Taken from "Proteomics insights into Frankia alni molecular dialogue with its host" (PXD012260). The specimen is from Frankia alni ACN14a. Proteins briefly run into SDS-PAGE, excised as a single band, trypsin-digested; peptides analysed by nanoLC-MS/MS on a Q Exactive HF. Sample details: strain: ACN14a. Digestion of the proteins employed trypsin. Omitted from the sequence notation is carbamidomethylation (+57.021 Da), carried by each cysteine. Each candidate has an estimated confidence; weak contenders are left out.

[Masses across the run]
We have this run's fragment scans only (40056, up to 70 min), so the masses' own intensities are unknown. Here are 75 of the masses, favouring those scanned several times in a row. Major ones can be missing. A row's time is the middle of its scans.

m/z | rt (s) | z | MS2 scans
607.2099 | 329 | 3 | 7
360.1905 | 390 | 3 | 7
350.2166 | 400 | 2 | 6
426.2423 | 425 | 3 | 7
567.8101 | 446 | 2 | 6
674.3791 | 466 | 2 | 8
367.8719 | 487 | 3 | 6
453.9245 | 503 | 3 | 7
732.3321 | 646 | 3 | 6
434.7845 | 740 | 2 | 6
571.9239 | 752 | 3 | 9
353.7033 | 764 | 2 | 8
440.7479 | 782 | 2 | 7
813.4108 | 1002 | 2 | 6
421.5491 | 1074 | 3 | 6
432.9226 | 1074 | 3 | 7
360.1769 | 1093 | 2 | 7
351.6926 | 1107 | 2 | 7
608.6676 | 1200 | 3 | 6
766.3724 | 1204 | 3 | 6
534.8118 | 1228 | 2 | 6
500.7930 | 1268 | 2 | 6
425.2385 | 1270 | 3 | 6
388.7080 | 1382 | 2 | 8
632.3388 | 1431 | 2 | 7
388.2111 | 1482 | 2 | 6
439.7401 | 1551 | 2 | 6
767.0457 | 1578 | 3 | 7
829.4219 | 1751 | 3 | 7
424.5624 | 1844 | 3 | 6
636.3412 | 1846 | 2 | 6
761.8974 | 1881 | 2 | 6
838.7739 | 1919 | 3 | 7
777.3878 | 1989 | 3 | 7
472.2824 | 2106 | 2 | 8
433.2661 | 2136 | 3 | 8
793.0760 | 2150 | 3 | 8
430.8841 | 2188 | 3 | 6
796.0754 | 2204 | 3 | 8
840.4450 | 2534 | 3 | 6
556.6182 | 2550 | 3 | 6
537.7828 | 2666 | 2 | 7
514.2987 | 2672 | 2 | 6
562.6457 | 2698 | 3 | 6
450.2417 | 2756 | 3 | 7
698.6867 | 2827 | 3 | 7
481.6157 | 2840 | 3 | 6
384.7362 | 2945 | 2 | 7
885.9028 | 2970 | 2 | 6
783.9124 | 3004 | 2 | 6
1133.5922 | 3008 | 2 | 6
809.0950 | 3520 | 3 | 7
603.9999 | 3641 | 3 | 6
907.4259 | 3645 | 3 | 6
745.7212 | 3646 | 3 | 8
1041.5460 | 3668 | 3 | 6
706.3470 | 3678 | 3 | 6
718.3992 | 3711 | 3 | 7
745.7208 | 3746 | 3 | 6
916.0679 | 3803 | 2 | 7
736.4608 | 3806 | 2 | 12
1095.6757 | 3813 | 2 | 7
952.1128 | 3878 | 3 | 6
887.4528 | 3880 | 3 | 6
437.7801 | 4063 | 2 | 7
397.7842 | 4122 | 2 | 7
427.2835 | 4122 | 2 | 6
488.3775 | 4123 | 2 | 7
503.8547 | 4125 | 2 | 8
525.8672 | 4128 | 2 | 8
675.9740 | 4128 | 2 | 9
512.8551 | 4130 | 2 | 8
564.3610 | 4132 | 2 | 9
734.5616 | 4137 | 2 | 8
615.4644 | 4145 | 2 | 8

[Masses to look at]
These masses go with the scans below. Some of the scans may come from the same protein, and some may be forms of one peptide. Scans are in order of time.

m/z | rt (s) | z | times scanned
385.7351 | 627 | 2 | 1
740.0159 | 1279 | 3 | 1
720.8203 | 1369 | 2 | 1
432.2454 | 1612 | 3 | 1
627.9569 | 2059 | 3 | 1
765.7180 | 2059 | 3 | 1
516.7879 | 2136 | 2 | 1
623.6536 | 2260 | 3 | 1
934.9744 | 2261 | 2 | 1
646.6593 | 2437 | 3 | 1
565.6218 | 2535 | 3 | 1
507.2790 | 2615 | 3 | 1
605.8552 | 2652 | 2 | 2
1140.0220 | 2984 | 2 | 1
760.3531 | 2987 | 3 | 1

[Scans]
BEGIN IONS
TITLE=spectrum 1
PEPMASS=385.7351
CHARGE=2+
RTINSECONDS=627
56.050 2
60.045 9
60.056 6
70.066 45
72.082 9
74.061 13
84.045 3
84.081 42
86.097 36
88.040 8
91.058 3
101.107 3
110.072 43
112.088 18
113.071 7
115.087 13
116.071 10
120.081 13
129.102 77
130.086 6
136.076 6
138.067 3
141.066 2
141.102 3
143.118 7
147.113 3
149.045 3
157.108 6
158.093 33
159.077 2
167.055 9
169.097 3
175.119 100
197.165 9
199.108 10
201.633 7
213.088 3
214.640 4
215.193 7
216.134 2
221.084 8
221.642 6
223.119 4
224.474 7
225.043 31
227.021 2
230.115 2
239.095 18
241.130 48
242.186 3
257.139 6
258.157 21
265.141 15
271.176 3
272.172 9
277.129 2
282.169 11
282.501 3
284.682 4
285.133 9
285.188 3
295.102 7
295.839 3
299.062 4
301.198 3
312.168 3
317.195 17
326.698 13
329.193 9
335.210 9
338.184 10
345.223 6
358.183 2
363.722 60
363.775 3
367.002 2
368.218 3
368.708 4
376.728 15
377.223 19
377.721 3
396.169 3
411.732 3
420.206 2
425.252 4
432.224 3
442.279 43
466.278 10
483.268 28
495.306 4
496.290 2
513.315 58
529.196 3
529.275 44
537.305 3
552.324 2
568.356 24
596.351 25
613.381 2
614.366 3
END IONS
What each peak is: 175.119 is y_1 +R | 345.223 is y_3 +GL | 442.279 is y_4 +P | 221.642 is y_4²⁺ | 513.315 is y_5 +A | 335.210 is y_6²⁺ +R | 258.157 is b_2 +TR | 329.193 is b_3 +A | 483.268 is b_5 +PG | 596.351 is b_6 +L | 157.108 is y_1-H2O | 158.093 is y_1-NH3 | 271.176 is y_2-NH3 | 425.252 is y_4-NH3 | 496.290 is y_5-NH3 | 326.698 is y_6-NH3²⁺ | 241.130 is b_2-NH3 | 312.168 is b_3-NH3 | 74.061 is a_1 | 301.198 is a_3 | 568.356 is a_6 | 376.728 is prec-H2O²⁺ | 377.223 is prec-NH3²⁺ | 141.102 is int. AP-CO | 169.097 is int. AP | 70.066 is immonium P | 86.097 is immonium L/I | 112.088 is immonium R-NH3
Putative IDs:
1) TRAPGLR - 99%
From: Short-chain dehydrogenase/reductase (FRAAL3422, Q0RK92)

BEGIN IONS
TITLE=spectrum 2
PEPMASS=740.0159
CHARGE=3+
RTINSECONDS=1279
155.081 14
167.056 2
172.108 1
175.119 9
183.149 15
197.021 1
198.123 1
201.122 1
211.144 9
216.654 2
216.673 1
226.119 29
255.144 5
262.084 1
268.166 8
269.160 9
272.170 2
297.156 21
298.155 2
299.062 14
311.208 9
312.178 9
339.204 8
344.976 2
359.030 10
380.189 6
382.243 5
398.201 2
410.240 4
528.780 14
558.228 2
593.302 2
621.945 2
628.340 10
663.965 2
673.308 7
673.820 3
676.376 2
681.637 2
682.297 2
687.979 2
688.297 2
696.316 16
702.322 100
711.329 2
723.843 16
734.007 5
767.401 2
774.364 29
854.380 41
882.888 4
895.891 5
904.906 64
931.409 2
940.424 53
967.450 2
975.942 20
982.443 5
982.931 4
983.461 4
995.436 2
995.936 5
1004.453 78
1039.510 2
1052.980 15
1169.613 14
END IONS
What each peak is: 175.119 is y_1 +R | 272.170 is y_2 +P | 628.340 is y_6 | 528.780 is y_11²⁺ | 593.302 is y_12²⁺ +E | 723.843 is y_14²⁺ +TC | 774.364 is y_15²⁺ +T | 854.380 is y_16²⁺ +C | 904.906 is y_17²⁺ +T | 940.424 is y_18²⁺ +A | 975.942 is y_19²⁺ +A | 1004.453 is y_20²⁺ +G | 1052.980 is y_21²⁺ +P | 702.322 is y_21³⁺ | 211.144 is b_2 +LP | 268.166 is b_3 +G | 339.204 is b_4 +A | 410.240 is b_5 +A | 255.144 is y_2-NH3 | 895.891 is y_17-H2O²⁺ | 995.936 is y_20-NH3²⁺ | 183.149 is a_2 | 311.208 is a_4 | 382.243 is a_5 | 734.007 is prec-H2O³⁺ | 155.081 is int. PG | 226.119 is int. PGA | 262.084 is int. TC | 297.156 is int. PGAA | 398.201 is int. PGAAT
Putative IDs:
1) LPGAATCTTCEGSGARPGTTPR - 99%
From: Chaperone protein DnaJ (dnaJ, Q0RBC2)

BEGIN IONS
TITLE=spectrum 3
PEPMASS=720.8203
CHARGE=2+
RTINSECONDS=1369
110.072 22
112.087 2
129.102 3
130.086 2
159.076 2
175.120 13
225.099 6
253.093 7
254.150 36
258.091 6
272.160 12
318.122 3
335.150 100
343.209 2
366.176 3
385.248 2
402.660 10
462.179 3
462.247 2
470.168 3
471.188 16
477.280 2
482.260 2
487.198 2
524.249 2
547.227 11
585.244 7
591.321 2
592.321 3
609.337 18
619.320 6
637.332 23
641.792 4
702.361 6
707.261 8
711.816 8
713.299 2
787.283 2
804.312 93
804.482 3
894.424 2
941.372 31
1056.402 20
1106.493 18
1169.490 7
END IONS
What each peak is: 175.120 is y_1 +R | 335.150 is y_2 +C | 547.227 is y_4 +PD | 707.261 is y_5 +C | 804.312 is y_6 +P | 402.660 is y_6²⁺ | 941.372 is y_7 +H | 471.188 is y_7²⁺ | 1056.402 is y_8 +D | 1169.490 is y_9 +I | 585.244 is y_9²⁺ | 641.792 is y_10²⁺ +L | 159.076 is b_2 +GT | 272.160 is b_3 +L | 385.248 is b_4 +I | 637.332 is b_6 +DH | 894.424 is b_8 +PC | 1106.493 is b_10 +PD | 318.122 is y_2-NH3 | 787.283 is y_6-NH3 | 462.179 is y_7-H2O²⁺ | 254.150 is b_3-H2O | 482.260 is b_5-H2O | 619.320 is b_6-H2O | 609.337 is a_6 | 711.816 is prec-H2O²⁺ | 225.099 is int. DH-CO | 253.093 is int. DH | 258.091 is int. PC | 366.176 is int. IDH | 470.168 is int. PCPD | 110.072 is immonium H | 112.087 is immonium R-NH3
Putative IDs:
1) GTLIDHPCPDCR - 99%
From: Chaperone protein DnaJ (dnaJ, Q0RBC2)

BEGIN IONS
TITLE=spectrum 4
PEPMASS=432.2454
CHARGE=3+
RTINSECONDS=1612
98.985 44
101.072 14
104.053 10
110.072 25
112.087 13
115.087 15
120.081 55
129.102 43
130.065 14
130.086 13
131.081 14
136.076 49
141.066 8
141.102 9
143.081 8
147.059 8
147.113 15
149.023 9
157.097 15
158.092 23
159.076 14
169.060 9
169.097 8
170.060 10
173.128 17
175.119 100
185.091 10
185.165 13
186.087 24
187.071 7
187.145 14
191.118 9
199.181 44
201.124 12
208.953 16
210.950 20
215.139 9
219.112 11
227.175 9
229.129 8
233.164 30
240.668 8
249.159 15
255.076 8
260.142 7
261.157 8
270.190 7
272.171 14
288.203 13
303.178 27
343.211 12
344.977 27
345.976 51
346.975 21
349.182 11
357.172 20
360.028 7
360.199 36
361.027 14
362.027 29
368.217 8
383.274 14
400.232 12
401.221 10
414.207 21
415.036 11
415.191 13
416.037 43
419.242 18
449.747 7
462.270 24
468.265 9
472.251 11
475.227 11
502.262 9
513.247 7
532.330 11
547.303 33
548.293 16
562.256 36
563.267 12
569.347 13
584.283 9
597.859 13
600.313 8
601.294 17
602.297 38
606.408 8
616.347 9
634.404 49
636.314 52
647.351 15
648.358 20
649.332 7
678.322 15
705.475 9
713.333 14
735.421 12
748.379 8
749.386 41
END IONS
What each peak is: 175.119 is y_1 +R | 303.178 is y_2 +Q | 360.199 is y_3 +G | 475.227 is y_4 +D | 562.256 is y_5 +S | 270.190 is b_2 +IR | 383.274 is b_3 +I | 240.668 is b_4²⁺ +P | 634.404 is b_6 +PG | 468.265 is b_9²⁺ +VSD | 158.092 is y_1-NH3 | 606.408 is a_6 | 101.072 is immonium Q | 112.087 is immonium R-NH3
Putative IDs:
1) IRIPPGVSDGQR - 99%
From: Chaperone protein DnaJ (dnaJ, Q0RBC2)

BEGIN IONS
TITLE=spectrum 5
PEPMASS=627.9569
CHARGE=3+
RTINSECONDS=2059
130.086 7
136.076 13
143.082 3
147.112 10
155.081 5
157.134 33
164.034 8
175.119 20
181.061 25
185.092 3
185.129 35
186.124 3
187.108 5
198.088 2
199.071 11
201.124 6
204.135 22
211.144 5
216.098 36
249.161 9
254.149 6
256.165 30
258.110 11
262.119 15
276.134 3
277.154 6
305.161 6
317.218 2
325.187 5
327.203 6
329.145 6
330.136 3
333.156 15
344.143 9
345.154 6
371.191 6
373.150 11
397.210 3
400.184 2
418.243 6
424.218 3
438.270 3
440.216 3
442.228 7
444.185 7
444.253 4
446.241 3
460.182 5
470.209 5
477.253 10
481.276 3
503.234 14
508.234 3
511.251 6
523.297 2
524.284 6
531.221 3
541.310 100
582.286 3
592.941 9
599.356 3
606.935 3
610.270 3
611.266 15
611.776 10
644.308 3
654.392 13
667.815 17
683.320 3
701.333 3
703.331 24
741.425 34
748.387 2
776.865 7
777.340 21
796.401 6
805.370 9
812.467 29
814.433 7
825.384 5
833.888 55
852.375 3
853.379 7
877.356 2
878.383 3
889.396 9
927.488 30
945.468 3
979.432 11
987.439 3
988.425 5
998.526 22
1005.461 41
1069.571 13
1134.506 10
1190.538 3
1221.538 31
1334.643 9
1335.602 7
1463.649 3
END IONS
What each peak is: 147.112 is y_1 +K | 204.135 is y_2 +G | 317.218 is y_3 +L | 477.253 is y_4 +C | 748.387 is y_6 +RD | 1005.461 is y_8 +PC | 503.234 is y_8²⁺ | 1221.538 is y_10 +SE | 611.266 is y_10²⁺ | 667.815 is y_11²⁺ +L | 703.331 is y_12²⁺ +A | 776.865 is y_13²⁺ +F | 805.370 is y_14²⁺ +G | 833.888 is y_15²⁺ +G | 216.098 is b_2 +SQ | 330.136 is b_4 +GG | 130.086 is y_1-NH3 | 186.124 is y_2-H2O | 187.108 is y_2-NH3 | 987.439 is y_8-H2O | 988.425 is y_8-NH3 | 825.384 is y_15-NH3²⁺ | 889.396 is y_16-NH3²⁺ | 198.088 is b_2-H2O | 199.071 is b_2-NH3 | 460.182 is b_5-NH3 | 531.221 is b_6-NH3 | 644.308 is b_7-NH3 | 262.119 is int. GGF | 276.134 is int. GFA | 333.156 is int. GGFA
Putative IDs:
1) SQGGFALSEPCRDCLGK - 99%
From: Chaperone protein DnaJ (dnaJ, Q0RBC2)
Further peaks fit a co-eluting peptide: ALAADASLPPATR, 2+, precursor 627.35. Ions: 175.119 is y_1 | 185.129 is b_2 | 256.165 is b_3 | 327.203 is b_4 | 442.228 is b_5 | 444.253 is y_4 | 541.310 is y_5 | 654.392 is y_6 | 741.425 is y_7 | 812.467 is y_8 | 927.488 is y_9 | 998.526 is y_10 | 1069.571 is y_11

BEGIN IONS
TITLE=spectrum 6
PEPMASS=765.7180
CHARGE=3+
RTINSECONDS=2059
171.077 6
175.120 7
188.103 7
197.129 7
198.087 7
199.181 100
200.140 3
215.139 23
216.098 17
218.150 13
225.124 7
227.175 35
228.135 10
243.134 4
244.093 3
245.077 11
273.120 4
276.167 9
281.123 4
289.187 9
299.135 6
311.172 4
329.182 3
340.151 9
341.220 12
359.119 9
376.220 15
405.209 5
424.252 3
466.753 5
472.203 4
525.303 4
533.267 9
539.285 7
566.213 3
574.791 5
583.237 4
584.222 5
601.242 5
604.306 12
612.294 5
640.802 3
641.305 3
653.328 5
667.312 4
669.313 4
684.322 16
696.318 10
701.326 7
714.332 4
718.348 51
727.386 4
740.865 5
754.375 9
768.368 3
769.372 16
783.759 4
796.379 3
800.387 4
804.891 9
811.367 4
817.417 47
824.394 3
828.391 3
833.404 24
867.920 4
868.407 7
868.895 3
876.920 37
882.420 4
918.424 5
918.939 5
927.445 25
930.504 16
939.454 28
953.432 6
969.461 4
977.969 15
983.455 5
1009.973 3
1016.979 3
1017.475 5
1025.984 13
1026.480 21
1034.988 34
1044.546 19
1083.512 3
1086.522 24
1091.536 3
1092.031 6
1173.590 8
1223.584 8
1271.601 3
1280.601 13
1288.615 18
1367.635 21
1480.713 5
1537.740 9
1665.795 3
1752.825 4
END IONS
What each peak is: 218.150 is y_2 +AK | 289.187 is y_3 +A | 376.220 is y_4 +S | 539.285 is y_5 +Y | 653.328 is y_6 +N | 754.375 is y_7 +T | 939.454 is y_9 +GQ | 1086.522 is y_10 +F | 1223.584 is y_11 +H | 612.294 is y_11²⁺ | 1280.601 is y_12 +G | 640.802 is y_12²⁺ | 1367.635 is y_13 +S | 684.322 is y_13²⁺ | 1480.713 is y_14 +L | 740.865 is y_14²⁺ | 1537.740 is y_15 +G | 769.372 is y_15²⁺ | 804.891 is y_16²⁺ +A | 1665.795 is y_17 +G | 833.404 is y_17²⁺ | 1752.825 is y_18 +S | 876.920 is y_18²⁺ | 927.445 is y_19²⁺ +T | 977.969 is y_20²⁺ +T | 1034.988 is y_21²⁺ +N | 1091.536 is y_22²⁺ +I | 227.175 is b_2 +II | 341.220 is b_3 +N | 200.140 is y_2-H2O | 796.379 is y_16-NH3²⁺ | 824.394 is y_17-H2O²⁺ | 867.920 is y_18-H2O²⁺ | 868.407 is y_18-NH3²⁺ | 918.939 is y_19-NH3²⁺ | 969.461 is y_20-NH3²⁺ | 1025.984 is y_21-H2O²⁺ | 1026.480 is y_21-NH3²⁺ | 424.252 is b_4-H2O | 525.303 is b_5-H2O | 199.181 is a_2 | 188.103 is int. NT-CO | 198.087 is int. NT-H2O | 216.098 is int. NT | 228.135 is int. IN | 273.120 is int. SGAG | 311.172 is int. INT-H2O | 329.182 is int. INT | 641.305 is y_12²⁺+i | 1092.031 is y_22²⁺+i
Putative IDs:
1) IINTTSGAGLSGHFGQTNYSAAK - 99%
From: Short-chain dehydrogenase/reductase (FRAAL3422, Q0RK92)

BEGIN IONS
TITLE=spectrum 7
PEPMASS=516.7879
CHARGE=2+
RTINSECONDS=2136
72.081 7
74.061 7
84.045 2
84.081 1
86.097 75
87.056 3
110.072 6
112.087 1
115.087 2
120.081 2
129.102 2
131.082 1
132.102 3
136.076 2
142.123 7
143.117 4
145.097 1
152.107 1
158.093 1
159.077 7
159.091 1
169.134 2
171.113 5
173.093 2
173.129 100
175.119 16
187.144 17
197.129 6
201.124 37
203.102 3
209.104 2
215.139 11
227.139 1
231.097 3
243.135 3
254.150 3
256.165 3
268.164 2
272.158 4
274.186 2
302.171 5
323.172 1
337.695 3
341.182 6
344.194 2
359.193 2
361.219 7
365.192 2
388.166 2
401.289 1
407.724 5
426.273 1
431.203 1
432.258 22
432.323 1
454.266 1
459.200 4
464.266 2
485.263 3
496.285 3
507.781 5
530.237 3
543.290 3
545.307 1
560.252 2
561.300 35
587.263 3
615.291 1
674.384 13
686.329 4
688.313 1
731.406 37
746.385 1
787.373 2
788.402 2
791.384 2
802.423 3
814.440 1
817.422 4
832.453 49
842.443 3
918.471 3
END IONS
What each peak is: 175.119 is y_1 +R | 274.186 is y_2 +V | 361.219 is y_3 +S | 432.258 is y_4 +A | 561.300 is y_5 +E | 674.384 is y_6 +L | 337.695 is y_6²⁺ | 731.406 is y_7 +G | 832.453 is y_8 +T | 201.124 is b_2 +SL | 302.171 is b_3 +T | 359.193 is b_4 +G | 158.093 is y_1-NH3 | 344.194 is y_3-NH3 | 543.290 is y_5-H2O | 814.440 is y_8-H2O | 407.724 is y_8-H2O²⁺ | 464.266 is y_9-H2O²⁺ | 341.182 is b_4-H2O | 454.266 is b_5-H2O | 173.129 is a_2 | 507.781 is prec-H2O²⁺ | 131.082 is int. TG-CO | 143.117 is int. GL-CO | 159.077 is int. TG | 171.113 is int. GL | 187.144 is int. LT-CO | 197.129 is int. LT-H2O | 215.139 is int. LT | 243.135 is int. LE | 72.081 is immonium V | 74.061 is immonium T | 84.045 is immonium E-H2O | 86.097 is immonium L/I | 112.087 is immonium R-NH3
Putative IDs:
1) SLTGLEASVR - 99%
From: Chaperone protein DnaJ (dnaJ, Q0RBC2)

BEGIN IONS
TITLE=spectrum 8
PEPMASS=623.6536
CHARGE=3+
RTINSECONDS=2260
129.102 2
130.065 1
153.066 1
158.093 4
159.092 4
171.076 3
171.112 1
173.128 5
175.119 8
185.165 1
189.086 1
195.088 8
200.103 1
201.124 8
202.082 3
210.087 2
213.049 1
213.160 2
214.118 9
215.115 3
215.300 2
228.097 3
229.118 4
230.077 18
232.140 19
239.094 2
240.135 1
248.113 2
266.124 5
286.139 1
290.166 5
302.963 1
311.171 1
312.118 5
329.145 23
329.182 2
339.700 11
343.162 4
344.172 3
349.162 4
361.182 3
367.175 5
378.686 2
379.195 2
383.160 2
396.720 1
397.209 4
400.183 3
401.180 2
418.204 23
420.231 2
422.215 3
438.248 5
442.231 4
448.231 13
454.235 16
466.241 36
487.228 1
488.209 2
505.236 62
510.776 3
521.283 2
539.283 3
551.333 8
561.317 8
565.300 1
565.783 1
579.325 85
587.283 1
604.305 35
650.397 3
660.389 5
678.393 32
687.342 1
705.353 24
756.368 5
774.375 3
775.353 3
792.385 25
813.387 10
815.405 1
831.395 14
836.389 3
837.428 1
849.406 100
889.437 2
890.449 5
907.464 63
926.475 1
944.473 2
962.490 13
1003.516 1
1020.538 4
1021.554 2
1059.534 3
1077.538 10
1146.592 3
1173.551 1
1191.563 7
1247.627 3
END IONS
What each peak is: 175.119 is y_1 +R | 232.140 is y_2 +G | 361.182 is y_3 +E | 418.204 is y_4 +G | 505.236 is y_5 +S | 604.305 is y_6 +V | 705.353 is y_7 +T | 792.385 is y_8 +S | 849.406 is y_9 +G | 962.490 is y_10 +L | 1191.563 is y_12 +ND | 195.088 is b_2 +HG | 266.124 is b_3 +A | 367.175 is b_4 +T | 466.241 is b_5 +V | 579.325 is b_6 +I | 290.166 is b_6²⁺ | 678.393 is b_7 +V | 339.700 is b_7²⁺ | 396.720 is b_8²⁺ +N | 907.464 is b_9 +D | 454.235 is b_9²⁺ | 1020.538 is b_10 +L | 510.776 is b_10²⁺ | 539.283 is b_11²⁺ +G | 158.093 is y_1-NH3 | 215.115 is y_2-NH3 | 401.180 is y_4-NH3 | 487.228 is y_5-H2O | 488.209 is y_5-NH3 | 587.283 is y_6-NH3 | 687.342 is y_7-H2O | 344.172 is y_7-H2O²⁺ | 774.375 is y_8-H2O | 775.353 is y_8-NH3 | 831.395 is y_9-H2O | 944.473 is y_10-H2O | 1173.551 is y_12-H2O | 248.113 is b_3-H2O | 349.162 is b_4-H2O | 448.231 is b_5-H2O | 561.317 is b_6-H2O | 660.389 is b_7-H2O | 1003.516 is b_10-NH3 | 1146.592 is b_12-H2O | 1247.627 is b_13-H2O | 438.248 is a_5 | 551.333 is a_6 | 650.397 is a_7 | 171.076 is int. ST-H2O | 171.112 is int. LG | 173.128 is int. TV-CO | 185.165 is int. VI-CO | 189.086 is int. ST | 201.124 is int. TV | 202.082 is int. ND-CO | 213.160 is int. VI | 214.118 is int. VN | 229.118 is int. DL | 230.077 is int. ND | 286.139 is int. DLG | 329.145 is int. VND | 329.182 is int. GATV | 343.162 is int. NDL | 400.183 is int. NDLG | 442.231 is int. IVND
Putative IDs:
1) HGATVIVNDLGSTVSGEGR - 99%
From: Short-chain dehydrogenase/reductase (FRAAL3422, Q0RK92)

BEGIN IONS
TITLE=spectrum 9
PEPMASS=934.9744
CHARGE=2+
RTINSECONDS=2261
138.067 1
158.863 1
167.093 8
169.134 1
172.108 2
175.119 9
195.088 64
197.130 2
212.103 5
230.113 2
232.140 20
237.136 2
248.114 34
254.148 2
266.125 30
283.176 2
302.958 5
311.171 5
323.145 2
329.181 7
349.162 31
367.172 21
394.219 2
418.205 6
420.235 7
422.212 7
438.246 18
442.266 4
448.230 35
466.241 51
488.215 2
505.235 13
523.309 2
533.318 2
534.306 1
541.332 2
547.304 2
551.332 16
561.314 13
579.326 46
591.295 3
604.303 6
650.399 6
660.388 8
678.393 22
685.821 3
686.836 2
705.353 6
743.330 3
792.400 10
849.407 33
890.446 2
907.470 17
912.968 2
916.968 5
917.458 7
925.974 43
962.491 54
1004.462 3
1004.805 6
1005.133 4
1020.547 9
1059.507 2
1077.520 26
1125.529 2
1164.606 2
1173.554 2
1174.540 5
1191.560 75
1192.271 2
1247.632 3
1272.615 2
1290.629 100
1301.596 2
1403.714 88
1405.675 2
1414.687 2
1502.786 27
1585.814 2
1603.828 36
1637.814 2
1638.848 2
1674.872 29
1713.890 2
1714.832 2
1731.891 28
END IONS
Same neutral mass as scan 8, at another charge and at about the same time. Shared peaks include that scan's y_2, y_4, y_5, y_6, y_7, y_9, y_10 and y_12.
What each peak is: 175.119 is y_1 +R | 232.140 is y_2 +G | 418.205 is y_4 +GE | 505.235 is y_5 +S | 604.303 is y_6 +V | 705.353 is y_7 +T | 849.407 is y_9 +GS | 962.491 is y_10 +L | 1077.520 is y_11 +D | 1191.560 is y_12 +N | 1290.629 is y_13 +V | 1403.714 is y_14 +I | 1502.786 is y_15 +V | 1603.828 is y_16 +T | 1674.872 is y_17 +A | 1731.891 is y_18 +G | 195.088 is b_2 +HG | 266.125 is b_3 +A | 367.172 is b_4 +T | 466.241 is b_5 +V | 579.326 is b_6 +I | 678.393 is b_7 +V | 907.470 is b_9 +ND | 1020.547 is b_10 +L | 1164.606 is b_12 +GS | 1637.814 is b_17 | 488.215 is y_5-NH3 | 1059.507 is y_11-H2O | 1173.554 is y_12-H2O | 1174.540 is y_12-NH3 | 1272.615 is y_13-H2O | 1585.814 is y_16-H2O | 1713.890 is y_18-H2O | 248.114 is b_3-H2O | 349.162 is b_4-H2O | 448.230 is b_5-H2O | 561.314 is b_6-H2O | 660.388 is b_7-H2O | 1247.632 is b_13-H2O | 167.093 is a_2 | 438.246 is a_5 | 551.332 is a_6 | 650.399 is a_7 | 925.974 is prec-H2O²⁺ | 212.103 is int. GAT-H2O | 230.113 is int. GAT | 329.181 is int. GATV
Putative IDs:
1) HGATVIVNDLGSTVSGEGR - 99%
From: Short-chain dehydrogenase/reductase (FRAAL3422, Q0RK92)

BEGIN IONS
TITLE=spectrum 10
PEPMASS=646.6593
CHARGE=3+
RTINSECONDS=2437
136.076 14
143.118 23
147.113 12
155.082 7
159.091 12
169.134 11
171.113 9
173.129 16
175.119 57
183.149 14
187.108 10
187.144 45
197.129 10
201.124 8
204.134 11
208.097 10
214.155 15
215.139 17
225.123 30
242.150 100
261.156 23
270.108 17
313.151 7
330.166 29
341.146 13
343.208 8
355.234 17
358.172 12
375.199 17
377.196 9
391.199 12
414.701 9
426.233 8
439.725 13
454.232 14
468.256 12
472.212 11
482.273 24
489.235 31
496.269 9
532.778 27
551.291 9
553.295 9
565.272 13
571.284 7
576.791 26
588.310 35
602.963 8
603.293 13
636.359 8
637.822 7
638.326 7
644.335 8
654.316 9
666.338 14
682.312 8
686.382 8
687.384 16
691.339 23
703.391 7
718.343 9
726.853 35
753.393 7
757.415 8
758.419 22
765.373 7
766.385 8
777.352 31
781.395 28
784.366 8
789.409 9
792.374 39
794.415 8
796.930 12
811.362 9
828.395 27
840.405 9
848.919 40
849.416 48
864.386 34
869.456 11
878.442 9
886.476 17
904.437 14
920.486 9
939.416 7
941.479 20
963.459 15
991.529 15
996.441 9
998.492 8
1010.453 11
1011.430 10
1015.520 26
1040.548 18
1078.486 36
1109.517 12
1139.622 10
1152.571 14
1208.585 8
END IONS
What each peak is: 147.113 is y_1 +K | 204.134 is y_2 +G | 261.156 is y_3 +G | 375.199 is y_4 +N | 588.310 is y_6 +VN | 687.384 is y_7 +V | 758.419 is y_8 +A | 886.476 is y_9 +Q | 1015.520 is y_10 +E | 1152.571 is y_11 +H | 576.791 is y_11²⁺ | 726.853 is y_14²⁺ +GGW | 792.374 is y_15²⁺ +M | 848.919 is y_16²⁺ +L | 242.150 is b_2 +IQ | 355.234 is b_3 +L | 187.108 is y_2-NH3 | 358.172 is y_4-NH3 | 472.212 is y_5-NH3 | 571.284 is y_6-NH3 | 869.456 is y_9-NH3 | 998.492 is y_10-NH3 | 718.343 is y_14-NH3²⁺ | 840.405 is y_16-NH3²⁺ | 904.437 is y_17-NH3²⁺ | 225.123 is b_2-NH3 | 214.155 is a_2 | 159.091 is immonium W | 849.416 is y_16²⁺+i
Putative IDs:
1) IQLMGGWHEQAVVNNGGK - 99%
From: Short-chain dehydrogenase/reductase (FRAAL3422, Q0RK92)

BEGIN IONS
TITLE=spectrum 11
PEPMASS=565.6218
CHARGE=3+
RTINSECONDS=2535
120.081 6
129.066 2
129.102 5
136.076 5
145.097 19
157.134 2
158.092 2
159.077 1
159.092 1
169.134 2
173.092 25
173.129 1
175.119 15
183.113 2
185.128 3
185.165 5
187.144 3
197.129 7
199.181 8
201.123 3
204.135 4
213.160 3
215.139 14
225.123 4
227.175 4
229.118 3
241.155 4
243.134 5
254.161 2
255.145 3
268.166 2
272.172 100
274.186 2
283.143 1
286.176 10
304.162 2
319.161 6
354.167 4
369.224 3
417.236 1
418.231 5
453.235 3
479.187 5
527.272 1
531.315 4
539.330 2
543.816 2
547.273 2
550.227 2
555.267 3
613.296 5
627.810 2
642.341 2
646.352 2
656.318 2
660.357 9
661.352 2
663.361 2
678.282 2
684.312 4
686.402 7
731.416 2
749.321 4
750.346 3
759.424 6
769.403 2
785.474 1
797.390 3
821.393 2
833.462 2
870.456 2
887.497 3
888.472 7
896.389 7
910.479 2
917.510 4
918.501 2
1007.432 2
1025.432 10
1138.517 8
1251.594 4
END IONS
What each peak is: 175.119 is y_1 +R | 272.172 is y_2 +P | 613.296 is y_5 +PED | 750.346 is y_6 +H | 821.393 is y_7 +A | 173.092 is b_2 +TA | 286.176 is b_3 +L | 158.092 is y_1-NH3 | 254.161 is y_2-H2O | 255.145 is y_2-NH3 | 268.166 is b_3-H2O | 145.097 is a_2 | 157.134 is int. AL-CO | 185.128 is int. AL | 199.181 is int. LL-CO | 215.139 is int. LE-CO | 225.123 is int. LE-H2O | 227.175 is int. LL | 243.134 is int. LE | 479.187 is int. HPED | 120.081 is immonium F
Putative IDs:
1) TALLEFAQAHPEDPR - 99%
From: Chaperone protein DnaJ (dnaJ, Q0RBC2)

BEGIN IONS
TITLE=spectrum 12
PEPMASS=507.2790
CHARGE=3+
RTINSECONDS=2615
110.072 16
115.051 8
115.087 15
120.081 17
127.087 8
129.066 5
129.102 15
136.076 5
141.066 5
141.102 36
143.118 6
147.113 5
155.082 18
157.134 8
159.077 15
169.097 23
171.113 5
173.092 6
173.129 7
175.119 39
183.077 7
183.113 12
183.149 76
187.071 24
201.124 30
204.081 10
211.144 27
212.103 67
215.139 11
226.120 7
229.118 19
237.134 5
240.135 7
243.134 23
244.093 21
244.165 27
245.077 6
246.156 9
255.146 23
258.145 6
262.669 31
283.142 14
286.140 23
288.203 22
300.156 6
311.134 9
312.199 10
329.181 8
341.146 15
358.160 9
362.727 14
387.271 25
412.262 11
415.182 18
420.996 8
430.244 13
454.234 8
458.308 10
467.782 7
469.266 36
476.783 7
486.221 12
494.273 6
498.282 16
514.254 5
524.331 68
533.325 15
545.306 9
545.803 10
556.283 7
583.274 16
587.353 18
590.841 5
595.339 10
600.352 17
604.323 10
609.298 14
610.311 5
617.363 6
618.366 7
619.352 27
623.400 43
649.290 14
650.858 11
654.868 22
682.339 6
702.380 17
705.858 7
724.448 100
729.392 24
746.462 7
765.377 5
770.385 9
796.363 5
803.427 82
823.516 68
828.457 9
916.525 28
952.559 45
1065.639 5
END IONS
What each peak is: 175.119 is y_1 +R | 288.203 is y_2 +L | 387.271 is y_3 +V | 524.331 is y_4 +H | 262.669 is y_4²⁺ | 623.400 is y_5 +V | 724.448 is y_6 +T | 362.727 is y_6²⁺ | 823.516 is y_7 +V | 412.262 is y_7²⁺ | 952.559 is y_8 +E | 476.783 is y_8²⁺ | 1065.639 is y_9 +L | 533.325 is y_9²⁺ | 590.841 is y_10²⁺ +D | 619.352 is y_11²⁺ +G | 654.868 is y_12²⁺ +A | 469.266 is y_13³⁺ +P | 115.051 is b_2 +GG | 212.103 is b_3 +P | 283.142 is b_4 +A | 467.782 is y_8-H2O²⁺ | 255.146 is a_4 | 226.120 is int. GPA | 244.093 is int. AGD | 286.140 is int. GDL | 341.146 is int. PAGD | 358.160 is int. DLE | 415.182 is int. GDLE | 583.274 is int. PAGDLE | 110.072 is immonium H
Putative IDs:
1) GGPAGDLEVTVHVLR - 99%
From: Chaperone protein DnaJ (dnaJ, Q0RBC2)

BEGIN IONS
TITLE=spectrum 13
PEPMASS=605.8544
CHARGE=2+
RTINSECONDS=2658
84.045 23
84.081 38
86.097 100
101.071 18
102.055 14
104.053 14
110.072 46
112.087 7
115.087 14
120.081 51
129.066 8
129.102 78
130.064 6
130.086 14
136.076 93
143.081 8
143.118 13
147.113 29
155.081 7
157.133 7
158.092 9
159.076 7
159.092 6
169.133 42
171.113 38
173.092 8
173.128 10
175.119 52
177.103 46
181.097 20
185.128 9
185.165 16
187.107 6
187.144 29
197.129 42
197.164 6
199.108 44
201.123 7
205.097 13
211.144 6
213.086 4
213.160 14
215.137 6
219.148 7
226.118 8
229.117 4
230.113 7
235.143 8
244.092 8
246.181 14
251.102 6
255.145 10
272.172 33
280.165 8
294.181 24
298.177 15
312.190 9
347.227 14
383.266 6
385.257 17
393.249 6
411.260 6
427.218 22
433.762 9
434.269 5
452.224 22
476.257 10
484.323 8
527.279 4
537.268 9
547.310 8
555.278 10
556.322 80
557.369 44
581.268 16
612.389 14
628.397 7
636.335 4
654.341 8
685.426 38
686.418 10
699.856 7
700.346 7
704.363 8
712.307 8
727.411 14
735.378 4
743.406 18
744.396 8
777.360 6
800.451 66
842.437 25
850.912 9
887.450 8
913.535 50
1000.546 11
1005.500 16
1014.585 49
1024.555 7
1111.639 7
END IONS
What each peak is: 147.113 is y_1 +K | 246.181 is y_2 +V | 347.227 is y_3 +T | 557.369 is y_5 +PL | 628.397 is y_6 +A | 685.426 is y_7 +G | 800.451 is y_8 +D | 913.535 is y_9 +L | 1014.585 is y_10 +T | 1111.639 is y_11 +P | 556.322 is y_11²⁺ | 197.129 is b_2 +VP | 298.177 is b_3 +T | 411.260 is b_4 +L | 654.341 is b_7 +DGA | 129.102 is y_1-H2O | 130.086 is y_1-NH3 | 280.165 is b_3-H2O | 393.249 is b_4-H2O | 636.335 is b_7-H2O | 169.133 is a_2 | 383.266 is a_4 | 226.118 is int. GAP | 244.092 is int. DGA | 294.181 is int. PTL-H2O | 312.190 is int. PTL | 427.218 is int. PTLD | 555.278 is int. PTLDGA | 84.081 is immonium K-NH3 | 86.097 is immonium L/I
Putative IDs:
1) VPTLDGAPLTVK - 99%
From: Chaperone protein DnaJ (dnaJ, Q0RBC2)

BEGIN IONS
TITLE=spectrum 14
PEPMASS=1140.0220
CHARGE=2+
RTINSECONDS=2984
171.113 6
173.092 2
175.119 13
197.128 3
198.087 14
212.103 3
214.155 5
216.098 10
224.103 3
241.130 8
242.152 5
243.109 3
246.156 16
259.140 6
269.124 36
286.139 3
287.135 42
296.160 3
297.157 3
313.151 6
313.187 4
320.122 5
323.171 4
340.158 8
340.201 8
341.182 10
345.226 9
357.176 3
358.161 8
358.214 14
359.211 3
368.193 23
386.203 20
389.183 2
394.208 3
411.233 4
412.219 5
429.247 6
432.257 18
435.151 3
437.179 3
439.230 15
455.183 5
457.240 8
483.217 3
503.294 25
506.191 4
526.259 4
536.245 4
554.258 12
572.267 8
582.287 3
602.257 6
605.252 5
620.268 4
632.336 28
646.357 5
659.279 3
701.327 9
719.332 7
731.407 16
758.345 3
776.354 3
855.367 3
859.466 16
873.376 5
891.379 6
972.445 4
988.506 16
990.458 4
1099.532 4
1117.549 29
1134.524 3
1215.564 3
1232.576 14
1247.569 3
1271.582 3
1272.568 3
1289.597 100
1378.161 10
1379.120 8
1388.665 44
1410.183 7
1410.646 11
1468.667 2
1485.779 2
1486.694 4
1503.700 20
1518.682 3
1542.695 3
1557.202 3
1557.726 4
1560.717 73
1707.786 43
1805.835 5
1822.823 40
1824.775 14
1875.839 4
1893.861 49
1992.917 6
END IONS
What each peak is: 175.119 is y_1 +R | 246.156 is y_2 +A | 345.226 is y_3 +V | 432.257 is y_4 +S | 503.294 is y_5 +A | 632.336 is y_6 +E | 731.407 is y_7 +V | 859.466 is y_8 +Q | 988.506 is y_9 +E | 1117.549 is y_10 +E | 1232.576 is y_11 +D | 1289.597 is y_12 +G | 1388.665 is y_13 +V | 1503.700 is y_14 +D | 1560.717 is y_15 +G | 1707.786 is y_16 +F | 1822.823 is y_17 +D | 1893.861 is y_18 +A | 1992.917 is y_19 +V | 216.098 is b_3 +GGT | 287.135 is b_4 +A | 386.203 is b_5 +V | 457.240 is b_6 +A | 572.267 is b_7 +D | 719.332 is b_8 +F | 776.354 is b_9 +G | 891.379 is b_10 +D | 990.458 is b_11 +V | 1099.532 is y_10-H2O | 1271.582 is y_12-H2O | 1272.568 is y_12-NH3 | 1542.695 is y_15-H2O | 1875.839 is y_18-H2O | 198.087 is b_3-H2O | 269.124 is b_4-H2O | 368.193 is b_5-H2O | 439.230 is b_6-H2O | 554.258 is b_7-H2O | 701.327 is b_8-H2O | 758.345 is b_9-H2O | 873.376 is b_10-H2O | 972.445 is b_11-H2O | 259.140 is a_4 | 429.247 is a_6 | 171.113 is int. AV | 173.092 is int. TA | 242.152 is int. AVA | 286.139 is int. VAD | 320.122 is int. DFG | 357.176 is int. EQV | 435.151 is int. DFGD
Putative IDs:
1) GGTAVADFGDVGDEEQVEASVAR - 99%
From: Short-chain dehydrogenase/reductase (FRAAL3422, Q0RK92)

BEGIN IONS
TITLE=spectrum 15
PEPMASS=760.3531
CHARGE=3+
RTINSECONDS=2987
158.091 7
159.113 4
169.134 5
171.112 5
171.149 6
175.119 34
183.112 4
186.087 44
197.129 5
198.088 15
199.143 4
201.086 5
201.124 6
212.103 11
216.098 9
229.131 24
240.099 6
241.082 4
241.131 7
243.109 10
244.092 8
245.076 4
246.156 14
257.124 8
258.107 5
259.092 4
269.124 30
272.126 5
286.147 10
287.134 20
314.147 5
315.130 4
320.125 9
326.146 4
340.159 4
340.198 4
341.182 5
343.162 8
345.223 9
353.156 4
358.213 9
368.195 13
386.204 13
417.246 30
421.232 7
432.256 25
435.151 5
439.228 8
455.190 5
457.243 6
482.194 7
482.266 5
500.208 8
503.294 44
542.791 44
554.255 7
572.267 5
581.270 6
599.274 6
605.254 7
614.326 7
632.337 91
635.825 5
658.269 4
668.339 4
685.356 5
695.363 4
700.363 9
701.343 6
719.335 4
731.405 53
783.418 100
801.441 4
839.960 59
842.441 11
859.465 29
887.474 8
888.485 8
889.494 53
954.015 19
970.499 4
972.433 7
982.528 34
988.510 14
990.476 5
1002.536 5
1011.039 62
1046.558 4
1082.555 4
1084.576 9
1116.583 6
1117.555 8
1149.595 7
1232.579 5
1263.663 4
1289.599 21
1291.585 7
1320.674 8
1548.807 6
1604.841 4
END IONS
Same neutral mass as scan 14, at another charge and at about the same time. The peaks in common include that scan's y_5, y_6, y_7, y_8, y_9, y_10, y_11 and y_12.
What each peak is: 175.119 is y_1 +R | 246.156 is y_2 +A | 345.223 is y_3 +V | 432.256 is y_4 +S | 503.294 is y_5 +A | 632.337 is y_6 +E | 731.405 is y_7 +V | 859.465 is y_8 +Q | 988.510 is y_9 +E | 1117.555 is y_10 +E | 1232.579 is y_11 +D | 1289.599 is y_12 +G | 216.098 is b_3 +GGT | 287.134 is b_4 +A | 386.204 is b_5 +V | 457.243 is b_6 +A | 572.267 is b_7 +D | 719.335 is b_8 +F | 158.091 is y_1-NH3 | 229.131 is y_2-NH3 | 614.326 is y_6-H2O | 842.441 is y_8-NH3 | 421.232 is y_8-H2O²⁺ | 970.499 is y_9-H2O | 198.088 is b_3-H2O | 269.124 is b_4-H2O | 368.195 is b_5-H2O | 439.228 is b_6-H2O | 554.255 is b_7-H2O | 171.112 is int. AV | 201.086 is int. EA | 240.099 is int. EQ-H2O | 241.082 is int. EE-H2O | 245.076 is int. DE | 258.107 is int. EQ | 259.092 is int. EE | 272.126 is int. GDV | 320.125 is int. DFG | 435.151 is int. DFGD
Putative IDs:
1) GGTAVADFGDVGDEEQVEASVAR - 99%
From: Short-chain dehydrogenase/reductase (FRAAL3422, Q0RK92)
Further peaks fit a co-eluting peptide: AGGAGGEVLPVVADVREPADLER, 3+, precursor 759.73. Ions: 186.087 is b_3 | 257.124 is b_4 | 314.147 is b_5 | 417.246 is y_3 | 500.208 is b_7 | 599.274 is b_8 | 700.363 is y_6 | 1084.576 is y_9

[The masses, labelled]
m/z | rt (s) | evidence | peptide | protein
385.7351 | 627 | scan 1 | TRAPGLR | Short-chain dehydrogenase/reductase (Q0RK92)
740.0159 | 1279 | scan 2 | LPGAATCTTCEGSGARPGTTPR | dnaJ
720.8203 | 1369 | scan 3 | GTLIDHPCPDCR | dnaJ
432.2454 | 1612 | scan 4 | IRIPPGVSDGQR | dnaJ
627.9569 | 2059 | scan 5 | SQGGFALSEPCRDCLGK | dnaJ
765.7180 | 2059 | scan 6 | IINTTSGAGLSGHFGQTNYSAAK | Short-chain dehydrogenase/reductase (Q0RK92)
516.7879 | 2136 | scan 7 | SLTGLEASVR | dnaJ
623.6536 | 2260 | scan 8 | HGATVIVNDLGSTVSGEGR | Short-chain dehydrogenase/reductase (Q0RK92)
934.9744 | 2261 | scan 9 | HGATVIVNDLGSTVSGEGR | Short-chain dehydrogenase/reductase (Q0RK92)
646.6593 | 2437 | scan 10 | IQLMGGWHEQAVVNNGGK | Short-chain dehydrogenase/reductase (Q0RK92)
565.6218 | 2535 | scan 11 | TALLEFAQAHPEDPR | dnaJ
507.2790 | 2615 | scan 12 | GGPAGDLEVTVHVLR | dnaJ
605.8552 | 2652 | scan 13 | VPTLDGAPLTVK | dnaJ
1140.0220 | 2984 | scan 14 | GGTAVADFGDVGDEEQVEASVAR | Short-chain dehydrogenase/reductase (Q0RK92)
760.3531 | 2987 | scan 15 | GGTAVADFGDVGDEEQVEASVAR | Short-chain dehydrogenase/reductase (Q0RK92)

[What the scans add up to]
- Scans 1, 6, 8, 9, 10, 14 and 15: 5 peptides of Short-chain dehydrogenase/reductase (FRAAL3422, Q0RK92). These scans cover residues 30-48, 63-85, 154-176, 264-281 and 299-305 of its 308 residues.
- Scans 2, 3, 4, 5, 7, 11, 12 and 13: 8 peptides of Chaperone protein DnaJ (dnaJ, Q0RBC2). These scans cover residues 163-194, 208-236, 247-258, 271-285, 315-326 and 374-388 of its 399 residues.